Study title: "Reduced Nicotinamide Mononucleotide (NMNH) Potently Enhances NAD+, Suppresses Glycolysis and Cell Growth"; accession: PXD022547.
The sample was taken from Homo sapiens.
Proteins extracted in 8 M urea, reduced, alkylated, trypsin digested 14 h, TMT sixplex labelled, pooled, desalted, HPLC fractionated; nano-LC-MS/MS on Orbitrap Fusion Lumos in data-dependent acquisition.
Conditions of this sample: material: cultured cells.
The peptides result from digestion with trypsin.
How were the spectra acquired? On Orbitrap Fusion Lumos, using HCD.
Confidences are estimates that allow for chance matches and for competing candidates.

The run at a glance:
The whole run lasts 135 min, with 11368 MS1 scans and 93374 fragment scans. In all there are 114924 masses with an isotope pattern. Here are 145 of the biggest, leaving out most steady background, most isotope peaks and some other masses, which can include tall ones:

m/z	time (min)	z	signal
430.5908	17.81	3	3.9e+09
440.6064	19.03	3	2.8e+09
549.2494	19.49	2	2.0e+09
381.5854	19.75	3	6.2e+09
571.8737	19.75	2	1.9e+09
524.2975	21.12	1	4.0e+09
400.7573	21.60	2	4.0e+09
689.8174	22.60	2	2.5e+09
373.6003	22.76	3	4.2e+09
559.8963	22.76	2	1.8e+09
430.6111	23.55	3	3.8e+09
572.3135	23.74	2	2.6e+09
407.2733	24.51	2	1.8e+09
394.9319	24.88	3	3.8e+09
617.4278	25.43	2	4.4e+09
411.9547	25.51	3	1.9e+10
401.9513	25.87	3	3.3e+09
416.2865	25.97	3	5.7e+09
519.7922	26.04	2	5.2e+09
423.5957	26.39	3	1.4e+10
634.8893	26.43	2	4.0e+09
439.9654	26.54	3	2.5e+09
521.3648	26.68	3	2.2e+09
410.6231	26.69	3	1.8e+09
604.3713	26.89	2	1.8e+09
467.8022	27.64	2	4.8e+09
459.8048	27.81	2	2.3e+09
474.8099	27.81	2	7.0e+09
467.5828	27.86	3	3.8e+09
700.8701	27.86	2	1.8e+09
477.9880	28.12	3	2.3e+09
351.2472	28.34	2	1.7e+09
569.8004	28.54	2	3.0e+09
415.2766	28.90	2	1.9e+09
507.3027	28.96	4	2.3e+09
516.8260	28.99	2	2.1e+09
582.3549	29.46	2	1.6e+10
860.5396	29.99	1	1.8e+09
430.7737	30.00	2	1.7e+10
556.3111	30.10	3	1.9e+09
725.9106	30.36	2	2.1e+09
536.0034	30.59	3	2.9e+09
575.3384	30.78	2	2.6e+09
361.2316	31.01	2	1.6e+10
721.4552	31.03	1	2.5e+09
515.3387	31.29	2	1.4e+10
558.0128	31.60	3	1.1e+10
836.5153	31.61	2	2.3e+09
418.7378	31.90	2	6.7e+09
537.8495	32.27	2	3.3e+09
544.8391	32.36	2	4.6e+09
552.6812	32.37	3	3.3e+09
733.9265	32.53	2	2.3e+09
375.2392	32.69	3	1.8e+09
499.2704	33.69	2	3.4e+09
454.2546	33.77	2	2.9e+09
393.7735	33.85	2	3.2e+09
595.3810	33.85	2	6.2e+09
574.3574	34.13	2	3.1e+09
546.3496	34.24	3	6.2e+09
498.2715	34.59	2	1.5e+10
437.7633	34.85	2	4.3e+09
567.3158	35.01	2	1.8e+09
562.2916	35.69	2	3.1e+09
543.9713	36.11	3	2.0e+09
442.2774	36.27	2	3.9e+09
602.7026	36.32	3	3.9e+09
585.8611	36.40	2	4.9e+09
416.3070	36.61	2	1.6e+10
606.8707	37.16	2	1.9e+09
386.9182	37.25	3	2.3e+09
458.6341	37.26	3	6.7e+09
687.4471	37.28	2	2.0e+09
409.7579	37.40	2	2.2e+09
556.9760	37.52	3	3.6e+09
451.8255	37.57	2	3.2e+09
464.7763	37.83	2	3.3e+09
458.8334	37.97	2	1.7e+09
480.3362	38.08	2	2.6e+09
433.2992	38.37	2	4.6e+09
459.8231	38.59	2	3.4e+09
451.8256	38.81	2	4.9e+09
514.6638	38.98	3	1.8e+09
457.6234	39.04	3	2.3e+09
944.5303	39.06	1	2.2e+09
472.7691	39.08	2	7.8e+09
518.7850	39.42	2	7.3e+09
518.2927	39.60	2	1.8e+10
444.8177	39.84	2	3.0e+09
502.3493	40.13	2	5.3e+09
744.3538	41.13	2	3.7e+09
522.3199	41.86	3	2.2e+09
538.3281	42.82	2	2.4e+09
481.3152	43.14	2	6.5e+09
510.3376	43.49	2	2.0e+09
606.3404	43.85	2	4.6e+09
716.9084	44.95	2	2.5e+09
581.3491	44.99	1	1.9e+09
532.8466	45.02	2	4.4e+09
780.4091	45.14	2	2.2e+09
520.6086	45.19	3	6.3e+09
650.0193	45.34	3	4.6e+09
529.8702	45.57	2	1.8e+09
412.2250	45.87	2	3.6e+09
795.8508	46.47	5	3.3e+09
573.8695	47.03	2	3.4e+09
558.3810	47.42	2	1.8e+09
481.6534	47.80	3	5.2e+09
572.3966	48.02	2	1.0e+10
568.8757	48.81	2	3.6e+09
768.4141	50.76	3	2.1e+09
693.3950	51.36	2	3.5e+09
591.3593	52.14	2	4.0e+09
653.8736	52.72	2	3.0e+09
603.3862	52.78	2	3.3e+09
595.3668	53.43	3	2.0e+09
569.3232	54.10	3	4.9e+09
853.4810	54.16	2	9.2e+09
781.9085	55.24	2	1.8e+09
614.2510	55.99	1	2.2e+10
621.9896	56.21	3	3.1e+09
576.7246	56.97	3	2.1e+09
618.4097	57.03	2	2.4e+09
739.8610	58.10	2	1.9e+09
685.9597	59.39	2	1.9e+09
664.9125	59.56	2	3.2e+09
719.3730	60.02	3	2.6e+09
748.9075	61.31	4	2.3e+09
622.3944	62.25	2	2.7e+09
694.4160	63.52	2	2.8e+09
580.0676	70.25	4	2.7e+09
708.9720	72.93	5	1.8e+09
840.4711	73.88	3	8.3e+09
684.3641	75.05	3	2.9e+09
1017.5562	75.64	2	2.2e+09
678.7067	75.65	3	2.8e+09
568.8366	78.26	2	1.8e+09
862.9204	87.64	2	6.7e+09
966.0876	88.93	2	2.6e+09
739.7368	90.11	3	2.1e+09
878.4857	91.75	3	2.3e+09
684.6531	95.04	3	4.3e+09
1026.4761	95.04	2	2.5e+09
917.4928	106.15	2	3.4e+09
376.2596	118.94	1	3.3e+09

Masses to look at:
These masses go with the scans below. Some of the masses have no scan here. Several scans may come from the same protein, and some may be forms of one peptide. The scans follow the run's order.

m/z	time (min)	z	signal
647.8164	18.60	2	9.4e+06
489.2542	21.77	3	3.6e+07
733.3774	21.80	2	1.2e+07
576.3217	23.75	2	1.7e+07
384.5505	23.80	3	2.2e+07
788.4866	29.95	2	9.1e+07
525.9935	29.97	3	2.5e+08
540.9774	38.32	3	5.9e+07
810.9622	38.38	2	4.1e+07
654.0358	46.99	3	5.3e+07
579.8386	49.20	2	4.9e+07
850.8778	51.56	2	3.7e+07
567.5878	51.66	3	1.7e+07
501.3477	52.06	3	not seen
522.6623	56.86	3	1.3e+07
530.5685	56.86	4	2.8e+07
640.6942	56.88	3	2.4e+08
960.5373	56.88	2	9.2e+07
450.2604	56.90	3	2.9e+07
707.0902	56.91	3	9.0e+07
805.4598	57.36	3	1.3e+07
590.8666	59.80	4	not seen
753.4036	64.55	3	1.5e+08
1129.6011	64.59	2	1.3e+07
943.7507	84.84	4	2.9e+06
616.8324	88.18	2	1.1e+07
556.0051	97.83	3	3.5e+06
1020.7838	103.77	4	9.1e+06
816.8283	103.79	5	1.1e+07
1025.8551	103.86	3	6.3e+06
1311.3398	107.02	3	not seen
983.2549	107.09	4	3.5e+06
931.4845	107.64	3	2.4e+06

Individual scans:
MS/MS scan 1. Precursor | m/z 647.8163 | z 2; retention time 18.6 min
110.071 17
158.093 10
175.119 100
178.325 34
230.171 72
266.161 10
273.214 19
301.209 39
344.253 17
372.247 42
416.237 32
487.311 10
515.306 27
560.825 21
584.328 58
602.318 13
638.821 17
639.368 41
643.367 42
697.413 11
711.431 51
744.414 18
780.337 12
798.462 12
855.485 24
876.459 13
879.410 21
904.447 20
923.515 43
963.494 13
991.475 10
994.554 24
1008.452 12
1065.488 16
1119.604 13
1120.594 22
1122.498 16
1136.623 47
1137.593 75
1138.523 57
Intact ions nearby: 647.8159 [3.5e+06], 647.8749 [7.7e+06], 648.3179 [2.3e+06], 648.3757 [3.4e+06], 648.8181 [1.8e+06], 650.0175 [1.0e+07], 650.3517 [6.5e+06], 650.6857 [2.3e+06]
Sequences that fit: {"(+229.16)-GEVQTC(+57.02)SER": 0.99}
Annotation:
110.071 17 none
158.093 10 y1-NH3
175.119 100 y1
178.325 34 none
230.171 72 tag ion
266.161 10 none
273.214 19 none
301.209 39 none
344.253 17 none
372.247 42 none
416.237 32 b2
487.311 10 a3
515.306 27 b3
560.825 21 none
584.328 58 none
602.318 13 none
638.821 17 parent-H2O 2+
639.368 41 none
643.367 42 b4
697.413 11 none
711.431 51 none
744.414 18 b5
780.337 12 y6
798.462 12 none
855.485 24 none
876.459 13 none
879.410 21 y7
904.447 20 b6
923.515 43 none
963.494 13 none
991.475 10 b7
994.554 24 none
1008.452 12 y8
1065.488 16 none
1119.604 13 none
1120.594 22 none
1122.498 16 none
1136.623 47 none
1137.593 75 none
1138.523 57 none

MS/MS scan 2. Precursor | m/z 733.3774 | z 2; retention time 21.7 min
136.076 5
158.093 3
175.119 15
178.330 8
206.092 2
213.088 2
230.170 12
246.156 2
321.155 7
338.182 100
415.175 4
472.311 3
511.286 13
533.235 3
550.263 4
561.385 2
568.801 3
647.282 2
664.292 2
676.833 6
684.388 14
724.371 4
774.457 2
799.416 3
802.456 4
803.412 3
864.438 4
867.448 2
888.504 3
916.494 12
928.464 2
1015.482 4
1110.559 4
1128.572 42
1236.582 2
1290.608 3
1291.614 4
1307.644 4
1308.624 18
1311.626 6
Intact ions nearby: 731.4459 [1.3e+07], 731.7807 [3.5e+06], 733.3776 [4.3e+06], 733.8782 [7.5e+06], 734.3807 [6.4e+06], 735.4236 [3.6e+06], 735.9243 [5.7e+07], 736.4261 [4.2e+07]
Sequences that fit: {"ISEDK(+229.16)NPDYR": 0.99}
Annotation:
136.076 5 Y immonium
158.093 3 y1-NH3
175.119 15 y1
178.330 8 none
206.092 2 none
213.088 2 int. PD
230.170 12 tag ion
246.156 2 none
321.155 7 y2-NH3
338.182 100 y2
415.175 4 none
472.311 3 int. K(+229.16)N
511.286 13 y6 2+
533.235 3 y4-NH3
550.263 4 y4
561.385 2 none
568.801 3 y7 2+
647.282 2 y5-NH3
664.292 2 none
676.833 6 y9 2+
684.388 14 int. DK(+229.16)NP
724.371 4 parent-H2O 2+
774.457 2 a5
799.416 3 none
802.456 4 b5
803.412 3 none
864.438 4 none
867.448 2 none
888.504 3 a6
916.494 12 b6
928.464 2 none
1015.482 4 none
1110.559 4 b8-H2O
1128.572 42 b8
1236.582 2 none
1290.608 3 none
1291.614 4 none
1307.644 4 none
1308.624 18 none
1311.626 6 none

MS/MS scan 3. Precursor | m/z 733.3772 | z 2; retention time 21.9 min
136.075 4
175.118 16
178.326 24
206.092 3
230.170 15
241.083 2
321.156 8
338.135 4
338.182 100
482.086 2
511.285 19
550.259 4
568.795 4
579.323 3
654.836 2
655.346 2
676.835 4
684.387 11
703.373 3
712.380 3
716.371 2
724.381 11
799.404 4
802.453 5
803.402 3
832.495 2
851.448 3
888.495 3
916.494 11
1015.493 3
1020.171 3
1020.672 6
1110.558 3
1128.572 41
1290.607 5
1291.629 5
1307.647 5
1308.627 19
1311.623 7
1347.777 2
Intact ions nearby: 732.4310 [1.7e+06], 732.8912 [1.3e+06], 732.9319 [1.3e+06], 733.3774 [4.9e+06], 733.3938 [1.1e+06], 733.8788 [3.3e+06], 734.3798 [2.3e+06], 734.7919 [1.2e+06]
The same precursor as scan 2 and at about the same time. Shared peaks include scan 2's b6, b8, y1, y2, y4, y6 2+, y7 2+ and y9 2+.
Sequences that fit: {"ISEDK(+229.16)NPDYR": 0.99}
Annotation:
136.075 4 Y immonium
175.118 16 y1
178.326 24 none
206.092 3 none
230.170 15 tag ion
241.083 2 none
321.156 8 y2-NH3
338.135 4 none
338.182 100 y2
482.086 2 none
511.285 19 y6 2+
550.259 4 y4
568.795 4 y7 2+
579.323 3 none
654.836 2 none
655.346 2 none
676.835 4 y9 2+
684.387 11 int. DK(+229.16)NP
703.373 3 none
712.380 3 none
716.371 2 int. EDK(+229.16)N
724.381 11 parent-H2O 2+
799.404 4 none
802.453 5 b5
803.402 3 none
832.495 2 none
851.448 3 none
888.495 3 a6
916.494 11 b6
1015.493 3 none
1020.171 3 none
1020.672 6 none
1110.558 3 b8-H2O
1128.572 41 b8
1290.607 5 none
1291.629 5 b9
1307.647 5 none
1308.627 19 none
1311.623 7 none
1347.777 2 none

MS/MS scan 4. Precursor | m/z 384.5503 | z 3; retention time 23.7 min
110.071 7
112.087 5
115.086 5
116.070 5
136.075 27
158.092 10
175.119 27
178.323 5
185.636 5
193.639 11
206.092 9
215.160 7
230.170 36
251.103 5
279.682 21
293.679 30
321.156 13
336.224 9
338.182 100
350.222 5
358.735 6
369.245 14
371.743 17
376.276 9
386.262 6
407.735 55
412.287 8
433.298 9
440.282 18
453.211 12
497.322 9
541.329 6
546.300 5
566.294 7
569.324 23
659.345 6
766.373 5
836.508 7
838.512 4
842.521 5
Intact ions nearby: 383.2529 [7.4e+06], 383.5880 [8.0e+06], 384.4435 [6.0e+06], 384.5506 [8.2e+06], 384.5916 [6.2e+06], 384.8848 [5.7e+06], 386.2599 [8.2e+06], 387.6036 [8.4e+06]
Sequences that fit: {"(+229.16)-RAELDYR": 0.99}
Annotation:
110.071 7 none
112.087 5 R-NH3 immonium
115.086 5 none
116.070 5 none
136.075 27 Y immonium
158.092 10 y1-NH3
175.119 27 y1
178.323 5 none
185.636 5 none
193.639 11 b1 2+
206.092 9 none
215.160 7 none
230.170 36 tag ion
251.103 5 none
279.682 21 none
293.679 30 b3 2+
321.156 13 y2-NH3
336.224 9 none
338.182 100 y2
350.222 5 b4 2+
358.735 6 none
369.245 14 none
371.743 17 none
376.276 9 none
386.262 6 none
407.735 55 b5 2+
412.287 8 none
433.298 9 none
440.282 18 b2-NH3
453.211 12 y3
497.322 9 none
541.329 6 none
546.300 5 none
566.294 7 y4
569.324 23 b3-NH3
659.345 6 none
766.373 5 y6
836.508 7 none
838.512 4 none
842.521 5 none

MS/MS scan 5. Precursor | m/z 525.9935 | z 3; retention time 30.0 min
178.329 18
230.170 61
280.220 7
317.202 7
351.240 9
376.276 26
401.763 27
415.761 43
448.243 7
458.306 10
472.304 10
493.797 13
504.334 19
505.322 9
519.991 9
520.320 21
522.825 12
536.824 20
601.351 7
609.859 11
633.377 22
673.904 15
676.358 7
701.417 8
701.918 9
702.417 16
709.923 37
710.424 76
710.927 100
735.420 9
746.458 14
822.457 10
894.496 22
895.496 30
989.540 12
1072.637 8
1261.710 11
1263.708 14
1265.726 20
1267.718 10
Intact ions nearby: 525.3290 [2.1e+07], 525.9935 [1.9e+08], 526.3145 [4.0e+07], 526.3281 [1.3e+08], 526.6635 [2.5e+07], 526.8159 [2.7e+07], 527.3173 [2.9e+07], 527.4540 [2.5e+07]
Sequences that fit: {"(+229.16)-K(+229.16)NELEQK(+229.16)": 0.99}
Annotation:
178.329 18 none
230.170 61 tag ion
280.220 7 none
317.202 7 none
351.240 9 b2 2+
376.276 26 y1
401.763 27 none
415.761 43 b3 2+
448.243 7 none
458.306 10 none
472.304 10 b4 2+
493.797 13 none
504.334 19 y2
505.322 9 none
519.991 9 parent-H2O 3+
520.320 21 parent-NH3 3+
522.825 12 none
536.824 20 b5 2+
601.351 7 none
609.859 11 none
633.377 22 y3
673.904 15 none
676.358 7 none
701.417 8 none
701.918 9 none
702.417 16 none
709.923 37 none
710.424 76 none
710.927 100 none
735.420 9 none
746.458 14 y4
822.457 10 none
894.496 22 none
895.496 30 none
989.540 12 y6
1072.637 8 b5
1261.710 11 none
1263.708 14 none
1265.726 20 none
1267.718 10 none

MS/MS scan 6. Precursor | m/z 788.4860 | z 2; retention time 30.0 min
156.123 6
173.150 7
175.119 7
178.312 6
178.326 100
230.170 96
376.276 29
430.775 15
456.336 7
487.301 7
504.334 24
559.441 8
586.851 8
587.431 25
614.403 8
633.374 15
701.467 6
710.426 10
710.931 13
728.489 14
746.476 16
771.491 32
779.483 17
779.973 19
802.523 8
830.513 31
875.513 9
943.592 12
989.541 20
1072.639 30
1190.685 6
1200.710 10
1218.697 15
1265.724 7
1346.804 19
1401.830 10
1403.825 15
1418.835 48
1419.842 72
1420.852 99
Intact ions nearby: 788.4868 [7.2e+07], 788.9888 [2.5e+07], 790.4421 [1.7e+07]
Same neutral mass as scan 5, at another charge and at about the same time. Shared peaks include scan 5's b5, y1, y2, y3 and y6.
Sequences that fit: {"(+229.16)-K(+229.16)NELEQK(+229.16)": 0.99}
Annotation:
156.123 6 none
173.150 7 none
175.119 7 none
178.312 6 none
178.326 100 none
230.170 96 tag ion
376.276 29 y1
430.775 15 none
456.336 7 none
487.301 7 y2-NH3
504.334 24 y2
559.441 8 a1
586.851 8 none
587.431 25 b1
614.403 8 none
633.374 15 y3
701.467 6 b2
710.426 10 none
710.931 13 none
728.489 14 none
746.476 16 none
771.491 32 none
779.483 17 parent-H2O 2+
779.973 19 parent-NH3 2+
802.523 8 a3
830.513 31 b3
875.513 9 y5
943.592 12 b4
989.541 20 y6
1072.639 30 b5
1190.685 6 none
1200.710 10 b6
1218.697 15 none
1265.724 7 none
1346.804 19 none
1401.830 10 none
1403.825 15 none
1418.835 48 none
1419.842 72 none
1420.852 99 none

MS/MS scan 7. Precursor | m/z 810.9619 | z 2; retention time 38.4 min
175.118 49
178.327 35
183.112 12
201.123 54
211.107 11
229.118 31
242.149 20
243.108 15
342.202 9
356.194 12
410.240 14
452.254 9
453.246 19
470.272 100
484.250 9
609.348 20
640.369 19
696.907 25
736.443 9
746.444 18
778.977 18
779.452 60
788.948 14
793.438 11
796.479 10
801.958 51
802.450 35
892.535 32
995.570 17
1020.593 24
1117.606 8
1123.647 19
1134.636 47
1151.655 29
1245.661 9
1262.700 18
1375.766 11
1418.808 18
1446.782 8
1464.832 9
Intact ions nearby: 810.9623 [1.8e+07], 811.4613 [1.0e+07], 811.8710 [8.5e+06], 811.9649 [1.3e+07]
Sequences that fit: {"EVLQNQLGIRPPTR": 0.99}
Annotation:
175.118 49 y1
178.327 35 none
183.112 12 none
201.123 54 a2
211.107 11 b2-H2O
229.118 31 b2
242.149 20 int. LQ
243.108 15 int. QN
342.202 9 b3
356.194 12 y3-NH3
410.240 14 none
452.254 9 b4-H2O
453.246 19 y4-NH3
470.272 100 y4
484.250 9 int. LQNQ
609.348 20 y5-NH3
640.369 19 y11 2+
696.907 25 y12 2+
736.443 9 none
746.444 18 y13 2+
778.977 18 none
779.452 60 y7-NH3
788.948 14 none
793.438 11 none
796.479 10 y7
801.958 51 parent-H2O 2+
802.450 35 parent-NH3 2+
892.535 32 y8-NH3
995.570 17 none
1020.593 24 y9-NH3
1117.606 8 none
1123.647 19 none
1134.636 47 b10-NH3
1151.655 29 b10
1245.661 9 none
1262.700 18 y11-NH3
1375.766 11 y12-NH3
1418.808 18 a13
1446.782 8 b13
1464.832 9 none

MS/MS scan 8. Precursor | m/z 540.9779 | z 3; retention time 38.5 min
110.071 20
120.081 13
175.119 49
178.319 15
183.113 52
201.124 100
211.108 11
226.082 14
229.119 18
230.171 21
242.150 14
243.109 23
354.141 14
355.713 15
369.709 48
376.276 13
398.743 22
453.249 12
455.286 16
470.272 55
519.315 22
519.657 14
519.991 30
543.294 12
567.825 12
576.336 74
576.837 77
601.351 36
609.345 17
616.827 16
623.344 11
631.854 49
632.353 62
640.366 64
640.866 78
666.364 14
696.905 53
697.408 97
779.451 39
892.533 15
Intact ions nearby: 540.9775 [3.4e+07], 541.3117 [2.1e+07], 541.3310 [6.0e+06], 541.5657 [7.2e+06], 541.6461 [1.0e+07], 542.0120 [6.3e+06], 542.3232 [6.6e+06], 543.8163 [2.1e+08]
The same neutral mass as scan 7, at another charge and at about the same time. Recurring here: scan 7's b2, y1, y4, y11 2+ and y12 2+.
Sequences that fit: {"EVLQNQLGIRPPTR": 0.99}
Annotation:
110.071 20 none
120.081 13 none
175.119 49 y1
178.319 15 none
183.113 52 none
201.124 100 a2
211.108 11 b2-H2O
226.082 14 none
229.119 18 b2
230.171 21 none
242.150 14 int. LQ
243.109 23 int. QN
354.141 14 none
355.713 15 none
369.709 48 none
376.276 13 none
398.743 22 y7 2+
453.249 12 y4-NH3
455.286 16 y8 2+
470.272 55 y4
519.315 22 y9 2+
519.657 14 none
519.991 30 none
543.294 12 none
567.825 12 none
576.336 74 b10 2+
576.837 77 b10 2+ iso1
601.351 36 none
609.345 17 y5-NH3
616.827 16 none
623.344 11 none
631.854 49 y11-NH3 2+
632.353 62 y11-NH3 2+ iso1
640.366 64 y11 2+
640.866 78 y11 2+ iso1
666.364 14 none
696.905 53 y12 2+
697.408 97 none
779.451 39 y7-NH3
892.533 15 y8-NH3

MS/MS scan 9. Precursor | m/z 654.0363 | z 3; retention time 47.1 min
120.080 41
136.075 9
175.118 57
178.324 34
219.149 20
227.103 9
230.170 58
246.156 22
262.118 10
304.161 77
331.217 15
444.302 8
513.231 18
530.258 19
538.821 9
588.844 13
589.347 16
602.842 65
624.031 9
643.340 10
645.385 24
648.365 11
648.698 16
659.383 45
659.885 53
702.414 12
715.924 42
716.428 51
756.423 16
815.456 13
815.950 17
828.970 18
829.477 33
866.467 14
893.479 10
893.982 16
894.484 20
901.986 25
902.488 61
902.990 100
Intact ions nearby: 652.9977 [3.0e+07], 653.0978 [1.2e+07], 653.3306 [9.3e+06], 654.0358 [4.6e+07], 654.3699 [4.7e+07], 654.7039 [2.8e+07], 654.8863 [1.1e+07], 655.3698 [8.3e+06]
Sequences that fit: {"(+229.16)-TLNK(+229.16)C(+57.02)EILPEER": 0.99}
Annotation:
120.080 41 none
136.075 9 none
175.118 57 y1
178.324 34 none
219.149 20 none
227.103 9 none
230.170 58 tag ion
246.156 22 none
262.118 10 none
304.161 77 y2
331.217 15 b1
444.302 8 b2
513.231 18 y4-NH3
530.258 19 y4
538.821 9 none
588.844 13 none
589.347 16 none
602.842 65 b6 2+
624.031 9 none
643.340 10 y5
645.385 24 none
648.365 11 parent-NH3 3+
648.698 16 parent-NH3 3+ iso1
659.383 45 b7 2+
659.885 53 b7 2+ iso1
702.414 12 none
715.924 42 b8 2+
716.428 51 b8 2+ iso1
756.423 16 y6
815.456 13 none
815.950 17 none
828.970 18 b10 2+
829.477 33 b10 2+ iso1
866.467 14 none
893.479 10 none
893.982 16 none
894.484 20 none
901.986 25 none
902.488 61 none
902.990 100 none

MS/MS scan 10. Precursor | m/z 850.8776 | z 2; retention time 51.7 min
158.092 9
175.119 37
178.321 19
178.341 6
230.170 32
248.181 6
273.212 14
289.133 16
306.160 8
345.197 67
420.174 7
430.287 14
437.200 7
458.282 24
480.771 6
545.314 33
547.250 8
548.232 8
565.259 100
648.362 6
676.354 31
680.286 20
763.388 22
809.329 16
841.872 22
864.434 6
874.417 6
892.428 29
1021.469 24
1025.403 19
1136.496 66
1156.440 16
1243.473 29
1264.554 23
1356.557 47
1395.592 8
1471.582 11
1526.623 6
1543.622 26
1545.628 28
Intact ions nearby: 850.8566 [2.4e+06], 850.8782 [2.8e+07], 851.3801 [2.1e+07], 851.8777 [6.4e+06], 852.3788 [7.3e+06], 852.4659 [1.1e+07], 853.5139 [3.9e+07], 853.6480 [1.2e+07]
Sequences that fit: {"(+229.16)-DLSMSEEDQMMR": 0.99}
Annotation:
158.092 9 y1-NH3
175.119 37 y1
178.321 19 none
178.341 6 none
230.170 32 tag ion
248.181 6 none
273.212 14 none
289.133 16 y2-NH3
306.160 8 y2
345.197 67 b1
420.174 7 y3-NH3
430.287 14 a2
437.200 7 y3
458.282 24 b2
480.771 6 none
545.314 33 b3
547.250 8 y4-H2O
548.232 8 y4-NH3
565.259 100 y4
648.362 6 a4
676.354 31 b4
680.286 20 y5
763.388 22 b5
809.329 16 y6
841.872 22 parent-H2O 2+
864.434 6 a6
874.417 6 b6-H2O
892.428 29 b6
1021.469 24 b7
1025.403 19 y8
1136.496 66 b8
1156.440 16 y9
1243.473 29 y10
1264.554 23 b9
1356.557 47 y11
1395.592 8 b10
1471.582 11 none
1526.623 6 b11
1543.622 26 none
1545.628 28 none

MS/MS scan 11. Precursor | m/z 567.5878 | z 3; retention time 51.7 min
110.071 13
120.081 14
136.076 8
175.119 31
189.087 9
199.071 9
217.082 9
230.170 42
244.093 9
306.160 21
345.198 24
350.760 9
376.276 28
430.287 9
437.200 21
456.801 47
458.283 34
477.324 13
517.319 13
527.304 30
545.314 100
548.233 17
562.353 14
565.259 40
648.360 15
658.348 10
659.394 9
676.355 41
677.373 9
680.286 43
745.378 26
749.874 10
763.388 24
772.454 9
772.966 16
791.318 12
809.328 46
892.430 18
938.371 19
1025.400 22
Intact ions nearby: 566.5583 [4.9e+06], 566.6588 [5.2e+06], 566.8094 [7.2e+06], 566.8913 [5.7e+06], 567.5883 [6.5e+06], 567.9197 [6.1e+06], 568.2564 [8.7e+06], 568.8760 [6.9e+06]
The same neutral mass as scan 10, at another charge and at about the same time. The peaks in common include that scan's b6, y1, y2, y3, y4, y5, y6 and y8.
Sequences that fit: {"(+229.16)-DLSMSEEDQMMR": 0.99}
Annotation:
110.071 13 none
120.081 14 none
136.076 8 none
175.119 31 y1
189.087 9 int. SE-CO
199.071 9 int. SE-H2O
217.082 9 int. SE
230.170 42 tag ion
244.093 9 int. DQ
306.160 21 y2
345.198 24 b1
350.760 9 none
376.276 28 none
430.287 9 a2
437.200 21 y3
456.801 47 none
458.283 34 b2
477.324 13 none
517.319 13 a3
527.304 30 b3-H2O
545.314 100 b3
548.233 17 y4-NH3
562.353 14 none
565.259 40 y4
648.360 15 a4
658.348 10 b4-H2O
659.394 9 none
676.355 41 b4
677.373 9 none
680.286 43 y5
745.378 26 b5-H2O
749.874 10 none
763.388 24 b5
772.454 9 none
772.966 16 none
791.318 12 y6-H2O
809.328 46 y6
892.430 18 b6
938.371 19 y7
1025.400 22 y8

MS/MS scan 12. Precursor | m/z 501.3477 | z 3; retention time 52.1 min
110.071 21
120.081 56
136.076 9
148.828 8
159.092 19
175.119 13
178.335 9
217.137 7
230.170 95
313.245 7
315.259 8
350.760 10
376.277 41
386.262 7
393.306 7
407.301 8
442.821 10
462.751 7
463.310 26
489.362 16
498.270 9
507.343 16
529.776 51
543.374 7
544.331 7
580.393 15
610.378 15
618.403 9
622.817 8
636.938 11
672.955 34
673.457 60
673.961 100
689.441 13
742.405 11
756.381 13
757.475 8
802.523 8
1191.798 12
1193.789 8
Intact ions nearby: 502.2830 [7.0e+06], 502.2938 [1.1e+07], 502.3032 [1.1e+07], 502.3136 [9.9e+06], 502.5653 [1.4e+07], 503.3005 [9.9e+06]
Sequences that fit: {"(+229.16)-LK(+229.16)LAELK(+229.16)": 0.60, "(+229.16)-LK(+229.16)IAELK(+229.16)": 0.35}
I/L variants: identical fragment masses.
Annotation for the leading candidate:
110.071 21 none
120.081 56 none
136.076 9 none
148.828 8 none
159.092 19 none
175.119 13 none
178.335 9 none
217.137 7 none
230.170 95 tag ion
313.245 7 none
315.259 8 a1
350.760 10 b2 2+
376.277 41 y1
386.262 7 none
393.306 7 none
407.301 8 b3 2+
442.821 10 b4 2+
462.751 7 none
463.310 26 none
489.362 16 y2
498.270 9 none
507.343 16 b5 2+
529.776 51 none
543.374 7 none
544.331 7 none
580.393 15 y6 2+
610.378 15 none
618.403 9 y3
622.817 8 none
636.938 11 none
672.955 34 none
673.457 60 none
673.961 100 none
689.441 13 y4
742.405 11 none
756.381 13 none
757.475 8 none
802.523 8 y5
1191.798 12 none
1193.789 8 none

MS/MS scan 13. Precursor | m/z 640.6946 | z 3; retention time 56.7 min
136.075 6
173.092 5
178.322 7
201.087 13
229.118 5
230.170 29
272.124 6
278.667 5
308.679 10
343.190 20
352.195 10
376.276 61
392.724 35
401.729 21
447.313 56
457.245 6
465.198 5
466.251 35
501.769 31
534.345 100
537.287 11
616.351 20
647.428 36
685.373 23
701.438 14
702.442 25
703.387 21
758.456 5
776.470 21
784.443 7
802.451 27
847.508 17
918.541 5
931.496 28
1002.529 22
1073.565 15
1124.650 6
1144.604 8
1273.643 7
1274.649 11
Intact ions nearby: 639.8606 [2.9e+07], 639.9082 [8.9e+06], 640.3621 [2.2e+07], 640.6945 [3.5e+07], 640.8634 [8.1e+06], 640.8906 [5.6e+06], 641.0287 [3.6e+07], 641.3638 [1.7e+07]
Sequences that fit: {"(+42.01)-SEK(+229.16)SVEAAAELSAK(+229.16)": 0.99}
Annotation:
136.075 6 none
173.092 5 int. EA-CO
178.322 7 none
201.087 13 int. EA
229.118 5 int. VE
230.170 29 tag ion
272.124 6 int. EAA
278.667 5 none
308.679 10 b3 2+
343.190 20 b4-H2O 2+
352.195 10 b4 2+
376.276 61 y1
392.724 35 b5-H2O 2+
401.729 21 b5 2+
447.313 56 y2
457.245 6 b6-H2O 2+
465.198 5 none
466.251 35 b6 2+
501.769 31 b7 2+
534.345 100 y3
537.287 11 b8 2+
616.351 20 b3
647.428 36 y4
685.373 23 b4-H2O
701.438 14 none
702.442 25 none
703.387 21 b4
758.456 5 y5-H2O
776.470 21 y5
784.443 7 b5-H2O
802.451 27 b5
847.508 17 y6
918.541 5 y7
931.496 28 b6
1002.529 22 b7
1073.565 15 b8
1124.650 6 none
1144.604 8 b9
1273.643 7 b10
1274.649 11 b10 iso1

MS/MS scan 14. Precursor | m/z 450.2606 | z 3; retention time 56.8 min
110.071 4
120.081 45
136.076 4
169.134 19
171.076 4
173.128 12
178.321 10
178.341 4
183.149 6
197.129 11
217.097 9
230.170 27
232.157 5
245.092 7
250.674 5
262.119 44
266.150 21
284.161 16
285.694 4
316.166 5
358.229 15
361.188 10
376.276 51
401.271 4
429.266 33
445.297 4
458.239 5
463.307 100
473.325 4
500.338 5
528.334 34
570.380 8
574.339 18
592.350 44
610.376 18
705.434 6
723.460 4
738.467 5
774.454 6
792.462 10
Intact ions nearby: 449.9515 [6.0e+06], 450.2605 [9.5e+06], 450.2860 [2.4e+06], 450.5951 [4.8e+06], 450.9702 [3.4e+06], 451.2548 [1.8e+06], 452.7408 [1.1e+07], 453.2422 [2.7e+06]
Sequences that fit: {"FNVPVSLESK(+229.16)": 0.99}
Annotation:
110.071 4 none
120.081 45 F immonium
136.076 4 none
169.134 19 int. VP-CO
171.076 4 none
173.128 12 none
178.321 10 none
178.341 4 none
183.149 6 none
197.129 11 int. VP
217.097 9 none
230.170 27 tag ion
232.157 5 y2 2+
245.092 7 b2-NH3
250.674 5 none
262.119 44 b2
266.150 21 int. PVS-H2O
284.161 16 int. PVS
285.694 4 none
316.166 5 none
358.229 15 none
361.188 10 b3
376.276 51 y1
401.271 4 none
429.266 33 none
445.297 4 y2-H2O
458.239 5 b4
463.307 100 y2
473.325 4 none
500.338 5 none
528.334 34 none
570.380 8 none
574.339 18 y3-H2O
592.350 44 y3
610.376 18 none
705.434 6 y4
723.460 4 none
738.467 5 none
774.454 6 y5-H2O
792.462 10 y5

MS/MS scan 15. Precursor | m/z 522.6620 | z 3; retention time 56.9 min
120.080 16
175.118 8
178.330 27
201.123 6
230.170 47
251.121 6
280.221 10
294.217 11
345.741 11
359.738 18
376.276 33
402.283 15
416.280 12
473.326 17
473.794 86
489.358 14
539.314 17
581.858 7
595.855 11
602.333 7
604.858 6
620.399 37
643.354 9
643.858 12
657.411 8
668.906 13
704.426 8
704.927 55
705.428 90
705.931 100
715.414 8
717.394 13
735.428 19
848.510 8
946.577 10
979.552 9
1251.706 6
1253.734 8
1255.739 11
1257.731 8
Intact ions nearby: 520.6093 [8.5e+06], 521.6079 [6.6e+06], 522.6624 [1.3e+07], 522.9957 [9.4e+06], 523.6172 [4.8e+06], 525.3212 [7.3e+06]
Sequences that fit: {"(+229.16)-K(+229.16)MLDMLK(+229.16)": 0.99}
Annotation:
120.080 16 none
175.118 8 none
178.330 27 none
201.123 6 none
230.170 47 tag ion
251.121 6 none
280.221 10 none
294.217 11 b1 2+
345.741 11 none
359.738 18 b2 2+
376.276 33 y1
402.283 15 none
416.280 12 b3 2+
473.326 17 none
473.794 86 b4 2+
489.358 14 y2
539.314 17 b5 2+
581.858 7 none
595.855 11 b6 2+
602.333 7 none
604.858 6 none
620.399 37 y3
643.354 9 none
643.858 12 none
657.411 8 none
668.906 13 none
704.426 8 none
704.927 55 none
705.428 90 none
705.931 100 none
715.414 8 none
717.394 13 none
735.428 19 y4
848.510 8 y5
946.577 10 b4
979.552 9 y6
1251.706 6 none
1253.734 8 none
1255.739 11 none
1257.731 8 none

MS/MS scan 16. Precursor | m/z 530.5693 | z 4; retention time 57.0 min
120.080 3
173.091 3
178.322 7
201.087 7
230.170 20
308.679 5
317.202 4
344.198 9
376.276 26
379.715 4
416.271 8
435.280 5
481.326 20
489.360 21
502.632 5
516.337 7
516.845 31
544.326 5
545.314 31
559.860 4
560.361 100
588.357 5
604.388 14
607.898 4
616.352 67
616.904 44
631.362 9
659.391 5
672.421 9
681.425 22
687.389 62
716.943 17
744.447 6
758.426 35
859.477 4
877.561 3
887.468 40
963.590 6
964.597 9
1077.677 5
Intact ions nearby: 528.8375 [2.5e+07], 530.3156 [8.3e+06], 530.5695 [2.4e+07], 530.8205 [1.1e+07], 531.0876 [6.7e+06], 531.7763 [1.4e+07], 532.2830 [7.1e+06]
Sequences that fit: {"(+229.16)-SVEAAAELSAK(+229.16)DLK(+229.16)": 0.99}
Annotation:
120.080 3 none
173.091 3 int. EA-CO
178.322 7 none
201.087 7 int. EA
230.170 20 tag ion
308.679 5 none
317.202 4 b1
344.198 9 none
376.276 26 y1
379.715 4 none
416.271 8 b2
435.280 5 none
481.326 20 y4 2+
489.360 21 y2
502.632 5 none
516.337 7 int. SAK(+229.16)
516.845 31 y5 2+
544.326 5 int. AK(+229.16)D
545.314 31 b3
559.860 4 none
560.361 100 y6 2+
588.357 5 a4
604.388 14 y3
607.898 4 y7-H2O 2+
616.352 67 b4
616.904 44 y7 2+
631.362 9 int. SAK(+229.16)D
659.391 5 a5
672.421 9 y8-H2O 2+
681.425 22 y8 2+
687.389 62 b5
716.943 17 y9 2+
744.447 6 none
758.426 35 b6
859.477 4 a7
877.561 3 none
887.468 40 b7
963.590 6 none
964.597 9 none
1077.677 5 none

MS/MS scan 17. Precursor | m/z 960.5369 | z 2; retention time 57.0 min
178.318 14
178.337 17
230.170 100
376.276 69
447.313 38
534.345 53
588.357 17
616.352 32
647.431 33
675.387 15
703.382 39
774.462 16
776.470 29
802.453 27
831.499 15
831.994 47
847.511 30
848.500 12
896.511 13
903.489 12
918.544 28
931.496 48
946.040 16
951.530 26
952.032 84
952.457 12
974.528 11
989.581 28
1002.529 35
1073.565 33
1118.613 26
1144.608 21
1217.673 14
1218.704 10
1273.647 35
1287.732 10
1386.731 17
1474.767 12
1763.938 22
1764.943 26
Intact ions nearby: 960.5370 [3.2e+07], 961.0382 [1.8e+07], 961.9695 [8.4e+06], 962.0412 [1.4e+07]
The same neutral mass as scan 13, at another charge and at about the same time. Recurring here: scan 13's b10, y1, y2, y3, y4, y5, y6 and y7.
Sequences that fit: {"(+42.01)-SEK(+229.16)SVEAAAELSAK(+229.16)": 0.99}
Annotation:
178.318 14 none
178.337 17 none
230.170 100 tag ion
376.276 69 y1
447.313 38 y2
534.345 53 y3
588.357 17 a3
616.352 32 b3
647.431 33 y4
675.387 15 a4
703.382 39 b4
774.462 16 none
776.470 29 y5
802.453 27 b5
831.499 15 y12 2+
831.994 47 none
847.511 30 y6
848.500 12 none
896.511 13 none
903.489 12 none
918.544 28 y7
931.496 48 b6
946.040 16 none
951.530 26 parent-H2O 2+
952.032 84 parent-NH3 2+
952.457 12 none
974.528 11 none
989.581 28 y8
1002.529 35 b7
1073.565 33 b8
1118.613 26 y9
1144.608 21 b9
1217.673 14 none
1218.704 10 none
1273.647 35 b10
1287.732 10 none
1386.731 17 b11
1474.767 12 none
1763.938 22 none
1764.943 26 none

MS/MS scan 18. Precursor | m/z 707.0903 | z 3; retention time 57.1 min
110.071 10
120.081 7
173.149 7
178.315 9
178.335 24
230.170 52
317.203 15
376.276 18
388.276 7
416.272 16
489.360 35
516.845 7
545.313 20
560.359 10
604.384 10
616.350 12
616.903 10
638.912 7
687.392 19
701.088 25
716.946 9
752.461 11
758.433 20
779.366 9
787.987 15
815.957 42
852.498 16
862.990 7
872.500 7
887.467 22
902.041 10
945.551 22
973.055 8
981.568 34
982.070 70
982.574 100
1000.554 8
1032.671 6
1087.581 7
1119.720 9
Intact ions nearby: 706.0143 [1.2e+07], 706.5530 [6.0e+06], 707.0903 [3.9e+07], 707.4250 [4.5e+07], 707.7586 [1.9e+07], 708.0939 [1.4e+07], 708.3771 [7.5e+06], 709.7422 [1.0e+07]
The same neutral mass as scan 16, at another charge and at about the same time. Recurring here: that scan's b7, y1, y2, y3, y5 2+, y6 2+, y7 2+ and y9 2+.
Sequences that fit: {"(+229.16)-SVEAAAELSAK(+229.16)DLK(+229.16)": 0.99}
Annotation:
110.071 10 none
120.081 7 none
173.149 7 none
178.315 9 none
178.335 24 none
230.170 52 tag ion
317.203 15 b1
376.276 18 y1
388.276 7 a2
416.272 16 b2
489.360 35 y2
516.845 7 y5 2+
545.313 20 b3
560.359 10 y6 2+
604.384 10 y3
616.350 12 b4
616.903 10 y7 2+
638.912 7 none
687.392 19 b5
701.088 25 parent-H2O 3+
716.946 9 y9 2+
752.461 11 y10 2+
758.433 20 b6
779.366 9 none
787.987 15 y11 2+
815.957 42 b12 2+
852.498 16 y12 2+
862.990 7 none
872.500 7 b13 2+
887.467 22 b7
902.041 10 y13 2+
945.551 22 none
973.055 8 none
981.568 34 none
982.070 70 none
982.574 100 none
1000.554 8 b8
1032.671 6 y5
1087.581 7 b9
1119.720 9 y6

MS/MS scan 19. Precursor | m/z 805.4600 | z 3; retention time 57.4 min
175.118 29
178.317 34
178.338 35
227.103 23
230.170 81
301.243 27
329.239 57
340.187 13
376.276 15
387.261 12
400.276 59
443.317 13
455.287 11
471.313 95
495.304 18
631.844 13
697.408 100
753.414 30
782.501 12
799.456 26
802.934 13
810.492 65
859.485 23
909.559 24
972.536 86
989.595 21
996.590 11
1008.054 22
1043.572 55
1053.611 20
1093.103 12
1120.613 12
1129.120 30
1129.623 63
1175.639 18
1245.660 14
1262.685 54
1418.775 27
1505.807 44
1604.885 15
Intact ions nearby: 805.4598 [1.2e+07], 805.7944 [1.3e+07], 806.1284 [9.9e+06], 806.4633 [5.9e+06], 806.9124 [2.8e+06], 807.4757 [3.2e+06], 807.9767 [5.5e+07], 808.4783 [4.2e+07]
Sequences that fit: {"(+229.16)-VAAPEIVSGVSGESEQK(+229.16)LR": 0.99}
Annotation:
175.118 29 y1
178.317 34 none
178.338 35 none
227.103 23 int. PE
230.170 81 tag ion
301.243 27 a1
329.239 57 b1
340.187 13 int. PEI
376.276 15 none
387.261 12 y4 2+
400.276 59 b2
443.317 13 a3
455.287 11 none
471.313 95 b3
495.304 18 y6 2+
631.844 13 y9 2+
697.408 100 b5
753.414 30 y12 2+
782.501 12 a6
799.456 26 parent-H2O 3+
802.934 13 y13 2+
810.492 65 b6
859.485 23 y14 2+
909.559 24 b7
972.536 86 y16 2+
989.595 21 y6
996.590 11 b8
1008.054 22 y17 2+
1043.572 55 y18 2+
1053.611 20 b9
1093.103 12 none
1120.613 12 b18 2+
1129.120 30 none
1129.623 63 none
1175.639 18 y8
1245.660 14 y9-NH3
1262.685 54 y9
1418.775 27 y11
1505.807 44 y12
1604.885 15 y13

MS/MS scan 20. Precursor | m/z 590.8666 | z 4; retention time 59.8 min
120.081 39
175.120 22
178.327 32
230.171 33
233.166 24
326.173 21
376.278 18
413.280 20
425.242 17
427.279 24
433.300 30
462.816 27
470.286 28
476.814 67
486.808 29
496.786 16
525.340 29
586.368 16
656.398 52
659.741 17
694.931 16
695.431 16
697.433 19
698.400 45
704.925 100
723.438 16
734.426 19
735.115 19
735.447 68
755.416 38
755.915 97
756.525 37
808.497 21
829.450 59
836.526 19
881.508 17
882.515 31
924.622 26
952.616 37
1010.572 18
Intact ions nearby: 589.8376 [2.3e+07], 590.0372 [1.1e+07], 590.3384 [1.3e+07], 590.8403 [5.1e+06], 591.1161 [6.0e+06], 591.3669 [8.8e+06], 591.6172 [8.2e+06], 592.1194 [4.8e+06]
Sequences that fit: {"(+229.16)-LRPGSLVPPLETEK(+229.16)LPR": 0.90}
Annotation:
120.081 39 none
175.120 22 y1
178.327 32 none
230.171 33 tag ion
233.166 24 none
326.173 21 none
376.278 18 none
413.280 20 none
425.242 17 none
427.279 24 b6 2+
433.300 30 none
462.816 27 none
470.286 28 y10 3+
476.814 67 b7 2+
486.808 29 y6 2+
496.786 16 none
525.340 29 b8 2+
586.368 16 parent-H2O 4+
656.398 52 y9 2+
659.741 17 none
694.931 16 b11 2+
695.431 16 b11 2+ iso1
697.433 19 none
698.400 45 none
704.925 100 y10 2+
723.438 16 b5-NH3
734.426 19 none
735.115 19 none
735.447 68 none
755.416 38 none
755.915 97 none
756.525 37 none
808.497 21 none
829.450 59 none
836.526 19 b6-NH3
881.508 17 none
882.515 31 none
924.622 26 a7
952.616 37 b7
1010.572 18 none

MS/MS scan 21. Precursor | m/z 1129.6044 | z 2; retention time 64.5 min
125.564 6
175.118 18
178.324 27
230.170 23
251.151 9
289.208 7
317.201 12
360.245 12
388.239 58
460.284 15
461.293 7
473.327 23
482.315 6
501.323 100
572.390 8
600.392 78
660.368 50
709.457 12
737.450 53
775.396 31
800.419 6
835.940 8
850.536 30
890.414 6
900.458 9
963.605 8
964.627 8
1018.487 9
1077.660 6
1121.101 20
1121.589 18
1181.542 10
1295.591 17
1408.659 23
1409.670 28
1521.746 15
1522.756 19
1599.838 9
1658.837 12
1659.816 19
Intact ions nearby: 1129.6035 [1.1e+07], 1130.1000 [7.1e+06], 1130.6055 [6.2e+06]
Sequences that fit: {"(+229.16)-SAIVHLINYQDDAELATR": 0.99}
Annotation:
125.564 6 none
175.118 18 y1
178.324 27 none
230.170 23 tag ion
251.151 9 int. HL
289.208 7 a1
317.201 12 b1
360.245 12 a2
388.239 58 b2
460.284 15 y4
461.293 7 none
473.327 23 a3
482.315 6 none
501.323 100 b3
572.390 8 none
600.392 78 b4
660.368 50 y6
709.457 12 a5
737.450 53 b5
775.396 31 y7
800.419 6 none
835.940 8 none
850.536 30 b6
890.414 6 y8
900.458 9 none
963.605 8 b7
964.627 8 none
1018.487 9 y9
1077.660 6 b8
1121.101 20 parent-NH3 2+
1121.589 18 none
1181.542 10 y10
1295.591 17 y11
1408.659 23 y12
1409.670 28 y12 iso1
1521.746 15 y13
1522.756 19 y13 iso1
1599.838 9 none
1658.837 12 y14
1659.816 19 none

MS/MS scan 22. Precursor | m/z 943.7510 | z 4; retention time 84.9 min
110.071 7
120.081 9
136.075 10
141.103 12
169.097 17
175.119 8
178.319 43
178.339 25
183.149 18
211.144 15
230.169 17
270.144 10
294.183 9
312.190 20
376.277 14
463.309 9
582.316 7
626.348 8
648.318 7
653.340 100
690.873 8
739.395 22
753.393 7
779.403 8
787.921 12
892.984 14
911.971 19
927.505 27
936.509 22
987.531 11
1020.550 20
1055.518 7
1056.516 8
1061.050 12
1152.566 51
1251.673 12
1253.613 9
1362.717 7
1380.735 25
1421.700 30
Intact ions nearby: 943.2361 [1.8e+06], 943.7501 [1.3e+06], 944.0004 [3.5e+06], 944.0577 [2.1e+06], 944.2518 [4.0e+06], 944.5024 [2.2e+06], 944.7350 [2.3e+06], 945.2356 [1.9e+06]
Sequences that fit: {"ESQLAHIK(+229.16)DEPPPLSPAPLTPATPSSLDPFFSR": 0.90}
Annotation:
110.071 7 H immonium
120.081 9 F immonium
136.075 10 none
141.103 12 int. PA-CO
169.097 17 int. PA
175.119 8 y1
178.319 43 none
178.339 25 none
183.149 18 int. PL-CO
211.144 15 int. PL
230.169 17 tag ion
270.144 10 int. TPA
294.183 9 int. PLT-H2O
312.190 20 int. PLT
376.277 14 none
463.309 9 none
582.316 7 none
626.348 8 b9 2+
648.318 7 none
653.340 100 y5
690.873 8 b10 2+
739.395 22 b11 2+
753.393 7 none
779.403 8 b7
787.921 12 b12 2+
892.984 14 b14 2+
911.971 19 none
927.505 27 b15-H2O 2+
936.509 22 b15 2+
987.531 11 none
1020.550 20 b17 2+
1055.518 7 y9
1056.516 8 y9 iso1
1061.050 12 none
1152.566 51 y10
1251.673 12 none
1253.613 9 y11
1362.717 7 b10-H2O
1380.735 25 b10
1421.700 30 y13

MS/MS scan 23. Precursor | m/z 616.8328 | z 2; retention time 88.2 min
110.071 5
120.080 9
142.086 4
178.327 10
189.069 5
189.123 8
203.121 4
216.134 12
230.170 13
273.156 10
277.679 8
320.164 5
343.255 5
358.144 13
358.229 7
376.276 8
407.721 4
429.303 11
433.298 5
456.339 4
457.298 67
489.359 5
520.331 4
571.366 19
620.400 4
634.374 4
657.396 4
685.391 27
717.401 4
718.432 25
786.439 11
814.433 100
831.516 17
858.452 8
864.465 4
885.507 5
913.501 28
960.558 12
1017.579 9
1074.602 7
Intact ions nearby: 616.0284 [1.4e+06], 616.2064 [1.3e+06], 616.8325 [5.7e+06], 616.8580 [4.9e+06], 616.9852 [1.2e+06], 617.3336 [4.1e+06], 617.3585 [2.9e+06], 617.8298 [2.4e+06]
Sequences that fit: {"(+229.16)-AGVPMEVMGL": 0.99}
Annotation:
110.071 5 none
120.080 9 none
142.086 4 none
178.327 10 none
189.069 5 int. MG
189.123 8 y2
203.121 4 none
216.134 12 none
230.170 13 tag ion
273.156 10 none
277.679 8 none
320.164 5 y3
343.255 5 none
358.144 13 int. PME
358.229 7 b2
376.276 8 none
407.721 4 none
429.303 11 a3
433.298 5 none
456.339 4 none
457.298 67 b3
489.359 5 none
520.331 4 none
571.366 19 none
620.400 4 none
634.374 4 none
657.396 4 a5
685.391 27 b5
717.401 4 none
718.432 25 none
786.439 11 a6
814.433 100 b6
831.516 17 none
858.452 8 none
864.465 4 none
885.507 5 a7
913.501 28 b7
960.558 12 none
1017.579 9 none
1074.602 7 none

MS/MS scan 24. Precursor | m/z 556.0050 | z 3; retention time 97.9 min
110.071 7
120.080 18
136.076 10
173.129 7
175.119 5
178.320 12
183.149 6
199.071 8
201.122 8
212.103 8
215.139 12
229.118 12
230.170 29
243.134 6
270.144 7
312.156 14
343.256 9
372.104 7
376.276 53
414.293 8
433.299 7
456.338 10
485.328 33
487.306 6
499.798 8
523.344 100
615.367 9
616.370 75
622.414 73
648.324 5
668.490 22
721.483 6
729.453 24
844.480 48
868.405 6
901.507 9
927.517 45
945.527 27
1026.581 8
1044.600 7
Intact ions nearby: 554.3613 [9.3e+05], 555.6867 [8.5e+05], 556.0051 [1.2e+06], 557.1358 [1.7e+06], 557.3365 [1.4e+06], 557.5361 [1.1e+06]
Sequences that fit: {"(+229.16)-LAAMLDTVVFK(+229.16)": 0.99}
Annotation:
110.071 7 none
120.080 18 F immonium
136.076 10 none
173.129 7 int. TV-CO
175.119 5 none
178.320 12 none
183.149 6 none
199.071 8 none
201.122 8 int. TV
212.103 8 none
215.139 12 none
229.118 12 int. LD
230.170 29 tag ion
243.134 6 none
270.144 7 none
312.156 14 none
343.256 9 b1
372.104 7 none
376.276 53 y1
414.293 8 b2
433.299 7 none
456.338 10 none
485.328 33 b3
487.306 6 none
499.798 8 none
523.344 100 y2
615.367 9 none
616.370 75 b4
622.414 73 y3
648.324 5 none
668.490 22 none
721.483 6 y4
729.453 24 b5
844.480 48 b6
868.405 6 none
901.507 9 none
927.517 45 b7-H2O
945.527 27 b7
1026.581 8 b8-H2O
1044.600 7 b8

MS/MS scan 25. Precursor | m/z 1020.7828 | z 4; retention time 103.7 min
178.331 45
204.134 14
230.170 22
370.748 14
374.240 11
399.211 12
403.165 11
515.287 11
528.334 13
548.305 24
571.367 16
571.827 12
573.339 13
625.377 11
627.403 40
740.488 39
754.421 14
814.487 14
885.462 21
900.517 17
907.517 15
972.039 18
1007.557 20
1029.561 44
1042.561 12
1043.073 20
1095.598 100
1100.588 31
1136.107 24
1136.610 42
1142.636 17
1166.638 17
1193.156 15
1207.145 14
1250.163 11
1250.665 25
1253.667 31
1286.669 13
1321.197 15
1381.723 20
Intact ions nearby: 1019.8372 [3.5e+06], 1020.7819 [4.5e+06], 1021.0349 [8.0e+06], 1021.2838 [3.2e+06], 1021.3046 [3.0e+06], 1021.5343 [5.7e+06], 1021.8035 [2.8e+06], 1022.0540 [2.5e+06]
Sequences that fit: {"(+229.16)-VAAGVLC(+57.02)ELAQDK(+229.16)EAADAIDAEGASAPLMELLHSR": 0.99}
Annotation:
178.331 45 none
204.134 14 none
230.170 22 tag ion
370.748 14 none
374.240 11 none
399.211 12 y3
403.165 11 int. LC(+57.02)E
515.287 11 none
528.334 13 b4
548.305 24 y9 2+
571.367 16 none
571.827 12 none
573.339 13 none
625.377 11 y5
627.403 40 b5
740.488 39 b6
754.421 14 y6
814.487 14 none
885.462 21 y7
900.517 17 b7
907.517 15 b13 2+
972.039 18 b14 2+
1007.557 20 b15 2+
1029.561 44 b8
1042.561 12 none
1043.073 20 b16 2+
1095.598 100 y9
1100.588 31 b17 2+
1136.107 24 b18 2+
1136.610 42 b18 2+ iso1
1142.636 17 b9
1166.638 17 y10
1193.156 15 none
1207.145 14 none
1250.163 11 b20 2+
1250.665 25 b20 2+ iso1
1253.667 31 y11
1286.669 13 none
1321.197 15 none
1381.723 20 y13

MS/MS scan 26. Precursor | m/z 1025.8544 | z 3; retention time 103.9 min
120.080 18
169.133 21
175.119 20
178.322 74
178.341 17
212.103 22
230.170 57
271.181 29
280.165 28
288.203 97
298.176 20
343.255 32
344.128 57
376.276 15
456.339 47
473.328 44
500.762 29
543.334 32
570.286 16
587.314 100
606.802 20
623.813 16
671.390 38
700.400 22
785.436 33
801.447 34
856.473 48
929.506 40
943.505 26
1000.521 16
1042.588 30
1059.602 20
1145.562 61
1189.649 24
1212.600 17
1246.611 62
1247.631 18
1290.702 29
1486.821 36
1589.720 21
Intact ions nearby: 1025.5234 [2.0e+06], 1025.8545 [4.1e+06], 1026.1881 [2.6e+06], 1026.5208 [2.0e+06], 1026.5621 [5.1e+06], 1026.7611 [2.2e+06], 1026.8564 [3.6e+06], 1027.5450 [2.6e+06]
Sequences that fit: {"(+229.16)-ELAQNASSDTPMDPVTFIQTLPSDLR": 0.98}
Annotation:
120.080 18 F immonium
169.133 21 none
175.119 20 y1
178.322 74 none
178.341 17 none
212.103 22 none
230.170 57 tag ion
271.181 29 none
280.165 28 int. PVT-H2O
288.203 97 y2
298.176 20 int. PVT
343.255 32 none
344.128 57 int. PMD
376.276 15 none
456.339 47 none
473.328 44 none
500.762 29 none
543.334 32 b3
570.286 16 y5-NH3
587.314 100 y5
606.802 20 none
623.813 16 none
671.390 38 b4
700.400 22 y6
785.436 33 b5
801.447 34 y7
856.473 48 b6
929.506 40 y8
943.505 26 b7
1000.521 16 none
1042.588 30 y9
1059.602 20 none
1145.562 61 b9
1189.649 24 y10
1212.600 17 none
1246.611 62 b10
1247.631 18 none
1290.702 29 y11
1486.821 36 y13
1589.720 21 b13

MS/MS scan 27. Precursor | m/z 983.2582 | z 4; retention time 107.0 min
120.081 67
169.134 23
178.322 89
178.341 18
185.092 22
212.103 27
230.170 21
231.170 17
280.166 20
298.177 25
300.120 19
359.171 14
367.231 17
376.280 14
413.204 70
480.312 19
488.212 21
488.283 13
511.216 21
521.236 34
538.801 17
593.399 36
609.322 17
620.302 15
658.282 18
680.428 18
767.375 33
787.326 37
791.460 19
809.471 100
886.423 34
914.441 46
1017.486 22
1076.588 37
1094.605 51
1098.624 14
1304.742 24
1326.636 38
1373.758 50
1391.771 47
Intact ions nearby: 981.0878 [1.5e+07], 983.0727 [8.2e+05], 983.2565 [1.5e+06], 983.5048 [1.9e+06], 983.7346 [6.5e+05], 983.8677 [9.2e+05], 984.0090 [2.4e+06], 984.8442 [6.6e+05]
Sequences that fit: {"(+229.16)-HLLSEPSTPLSPPGPGDVFFPSLDPVPDSPNFEVI": 0.90}
Annotation:
120.081 67 F immonium
169.134 23 none
178.322 89 none
178.341 18 none
185.092 22 int. PS
212.103 27 int. PN
230.170 21 tag ion
231.170 17 y2
280.166 20 int. PLS-H2O
298.177 25 int. PLS
300.120 19 int. PDS
359.171 14 int. PNF
367.231 17 b1
376.280 14 none
413.204 70 int. PSLD
480.312 19 b2
488.212 21 int. PNFE
488.283 13 none
511.216 21 int. PDSPN
521.236 34 int. PPGPGD
538.801 17 b8-H2O 2+
593.399 36 b3
609.322 17 int. PSLDPV
620.302 15 none
658.282 18 int. PDSPNF
680.428 18 b4
767.375 33 none
787.326 37 none
791.460 19 b5-H2O
809.471 100 b5
886.423 34 none
914.441 46 none
1017.486 22 y9
1076.588 37 b8-H2O
1094.605 51 b8
1098.624 14 none
1304.742 24 b10
1326.636 38 none
1373.758 50 b11-H2O
1391.771 47 b11

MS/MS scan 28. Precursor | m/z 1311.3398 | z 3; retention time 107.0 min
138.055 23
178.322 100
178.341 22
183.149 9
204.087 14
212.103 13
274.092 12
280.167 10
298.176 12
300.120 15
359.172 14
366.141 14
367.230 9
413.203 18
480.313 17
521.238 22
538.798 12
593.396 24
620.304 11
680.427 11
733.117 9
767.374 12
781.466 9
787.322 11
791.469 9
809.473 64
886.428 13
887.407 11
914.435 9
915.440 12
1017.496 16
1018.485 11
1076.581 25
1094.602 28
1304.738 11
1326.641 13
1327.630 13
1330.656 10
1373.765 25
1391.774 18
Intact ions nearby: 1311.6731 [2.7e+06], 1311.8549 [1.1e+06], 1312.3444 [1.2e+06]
Sequences that fit: {"(+229.16)-HLLSEPSTPLSPPGPGDVFFPSLDPVPDSPNFEVI at M+2": 0.90}
Annotation:
138.055 23 none
178.322 100 none
178.341 22 none
183.149 9 none
204.087 14 none
212.103 13 int. GPG
274.092 12 none
280.167 10 int. PLS-H2O
298.176 12 int. PLS
300.120 15 int. PDS
359.172 14 int. PNF
366.141 14 none
367.230 9 b1
413.203 18 int. PSLD
480.313 17 b2
521.238 22 int. PPGPGD
538.798 12 b8-H2O 2+
593.396 24 b3
620.304 11 none
680.427 11 b4
733.117 9 none
767.374 12 none
781.466 9 none
787.322 11 none
791.469 9 none
809.473 64 b5
886.428 13 none
887.407 11 none
914.435 9 none
915.440 12 none
1017.496 16 y9
1018.485 11 none
1076.581 25 none
1094.602 28 b8
1304.738 11 b10
1326.641 13 none
1327.630 13 none
1330.656 10 none
1373.765 25 b11-H2O
1391.774 18 b11

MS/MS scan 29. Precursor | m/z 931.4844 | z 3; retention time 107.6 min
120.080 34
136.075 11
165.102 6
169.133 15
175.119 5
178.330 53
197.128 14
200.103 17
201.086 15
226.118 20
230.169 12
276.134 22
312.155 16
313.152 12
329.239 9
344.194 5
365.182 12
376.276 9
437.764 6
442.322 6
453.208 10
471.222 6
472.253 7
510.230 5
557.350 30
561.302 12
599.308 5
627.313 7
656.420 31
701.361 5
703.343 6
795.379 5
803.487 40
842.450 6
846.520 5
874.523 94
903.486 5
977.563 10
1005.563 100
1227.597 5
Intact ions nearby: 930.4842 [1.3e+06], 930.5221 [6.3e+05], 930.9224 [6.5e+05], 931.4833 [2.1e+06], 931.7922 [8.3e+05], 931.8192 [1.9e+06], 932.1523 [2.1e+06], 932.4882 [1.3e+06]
Sequences that fit: {"(+229.16)-VIDVFAMPQSGTGVSVEAVDPVFQA": 0.90}
Annotation:
120.080 34 F immonium
136.075 11 none
165.102 6 none
169.133 15 int. PV-CO
175.119 5 none
178.330 53 none
197.128 14 int. PV
200.103 17 y2-H2O
201.086 15 y2-NH3
226.118 20 int. PQ
230.169 12 tag ion
276.134 22 int. FQ
312.155 16 int. VDP
313.152 12 int. PQS
329.239 9 b1
344.194 5 int. PVF
365.182 12 y3
376.276 9 none
437.764 6 none
442.322 6 b2
453.208 10 none
471.222 6 int. PQSGT
472.253 7 int. PVFQ
510.230 5 none
557.350 30 b3
561.302 12 y5
599.308 5 none
627.313 7 none
656.420 31 b4
701.361 5 none
703.343 6 none
795.379 5 none
803.487 40 b5
842.450 6 none
846.520 5 none
874.523 94 b6
903.486 5 none
977.563 10 a7
1005.563 100 b7
1227.597 5 none

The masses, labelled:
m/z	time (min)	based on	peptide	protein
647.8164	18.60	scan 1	(+229.16)-GEVQTC(+57.02)SER	VSIR
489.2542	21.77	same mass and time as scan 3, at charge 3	ISEDK(+229.16)NPDYR	JUP
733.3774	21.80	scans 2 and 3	ISEDK(+229.16)NPDYR	JUP
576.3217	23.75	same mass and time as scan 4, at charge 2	(+229.16)-RAELDYR	TBCE
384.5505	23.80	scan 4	(+229.16)-RAELDYR	TBCE
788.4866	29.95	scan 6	(+229.16)-K(+229.16)NELEQK(+229.16)	PSMD14
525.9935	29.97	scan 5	(+229.16)-K(+229.16)NELEQK(+229.16)	PSMD14
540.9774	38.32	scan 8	EVLQNQLGIRPPTR	HUWE1
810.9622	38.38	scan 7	EVLQNQLGIRPPTR	HUWE1
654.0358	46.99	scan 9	(+229.16)-TLNK(+229.16)C(+57.02)EILPEER	TBCE
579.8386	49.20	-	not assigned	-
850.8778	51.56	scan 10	(+229.16)-DLSMSEEDQMMR	HUWE1
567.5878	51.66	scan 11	(+229.16)-DLSMSEEDQMMR	HUWE1
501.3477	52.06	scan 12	(+229.16)-LK(+229.16)LAELK(+229.16) (I or L uncertain)	SARNP (or a close relative)
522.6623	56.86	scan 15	(+229.16)-K(+229.16)MLDMLK(+229.16)	PSMD14
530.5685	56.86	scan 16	(+229.16)-SVEAAAELSAK(+229.16)DLK(+229.16)	PTMS
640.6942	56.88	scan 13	(+42.01)-SEK(+229.16)SVEAAAELSAK(+229.16)	PTMS
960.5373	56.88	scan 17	(+42.01)-SEK(+229.16)SVEAAAELSAK(+229.16)	PTMS
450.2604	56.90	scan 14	FNVPVSLESK(+229.16)	SARNP
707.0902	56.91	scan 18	(+229.16)-SVEAAAELSAK(+229.16)DLK(+229.16)	PTMS
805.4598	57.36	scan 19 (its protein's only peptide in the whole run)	(+229.16)-VAAPEIVSGVSGESEQK(+229.16)LR	NVL (rests on one peptide)
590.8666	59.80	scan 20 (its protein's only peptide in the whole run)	(+229.16)-LRPGSLVPPLETEK(+229.16)LPR	SRCAP (rests on one peptide)
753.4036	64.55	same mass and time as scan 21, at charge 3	(+229.16)-SAIVHLINYQDDAELATR	JUP
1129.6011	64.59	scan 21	(+229.16)-SAIVHLINYQDDAELATR	JUP
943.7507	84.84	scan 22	ESQLAHIK(+229.16)DEPPPLSPAPLTPATPSSLDPFFSR	HUWE1
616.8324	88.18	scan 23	(+229.16)-AGVPMEVMGL	PSMD14
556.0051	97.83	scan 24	(+229.16)-LAAMLDTVVFK(+229.16)	PSMD14
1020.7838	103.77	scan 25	(+229.16)-VAAGVLC(+57.02)ELAQDK(+229.16)EAADAIDAEGASAPLMELLHSR	JUP
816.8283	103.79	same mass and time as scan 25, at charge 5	(+229.16)-VAAGVLC(+57.02)ELAQDK(+229.16)EAADAIDAEGASAPLMELLHSR	JUP
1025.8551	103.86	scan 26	(+229.16)-ELAQNASSDTPMDPVTFIQTLPSDLR	HUWE1
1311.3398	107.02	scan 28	(+229.16)-HLLSEPSTPLSPPGPGDVFFPSLDPVPDSPNFEVI at M+2	VSIR
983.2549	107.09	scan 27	(+229.16)-HLLSEPSTPLSPPGPGDVFFPSLDPVPDSPNFEVI	VSIR
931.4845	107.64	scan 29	(+229.16)-VIDVFAMPQSGTGVSVEAVDPVFQA	PSMD14

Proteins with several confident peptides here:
- Scans 1, 27 and 28: 2 peptides of V-type immunoglobulin domain-containing suppressor of T-cell activation (VSIR, Q9H7M9). These scans cover residues 78-86 and 277-311 of its 311 residues.
- Scans 2, 3, 21 and 25: 3 peptides of Junction plakoglobin (JUP, P14923). These scans cover residues 125-142, 603-637 and 652-661 of its 745 residues.
- Scans 4 and 9: 2 peptides of Tubulin-specific chaperone E (TBCE, Q15813). These scans cover residues 367-378 and 380-386 of its 527 residues.
- Scans 5, 6, 15, 23, 24 and 29: 5 peptides of 26S proteasome non-ATPase regulatory subunit 14 (PSMD14, O00487). These scans cover residues 47-56, 69-100, 209-215 and 300-310 of its 310 residues.
- Scans 7, 8, 10, 11, 22 and 26: 4 peptides of E3 ubiquitin-protein ligase HUWE1 (HUWE1, Q7Z6Z7). These scans cover residues 1366-1377, 2983-2996, 3045-3070 and 3905-3937 of its 4374 residues.
- Scans 12 and 14: 2 peptides of SAP domain-containing ribonucleoprotein (SARNP, P82979). These scans cover residues 11-17 and 110-119 of its 210 residues. 1 of the peptides could also come from a close relative.
- Scans 13, 16, 17 and 18: 2 peptides of Parathymosin (PTMS, P20962). These scans cover residues 2-18 of its 102 residues.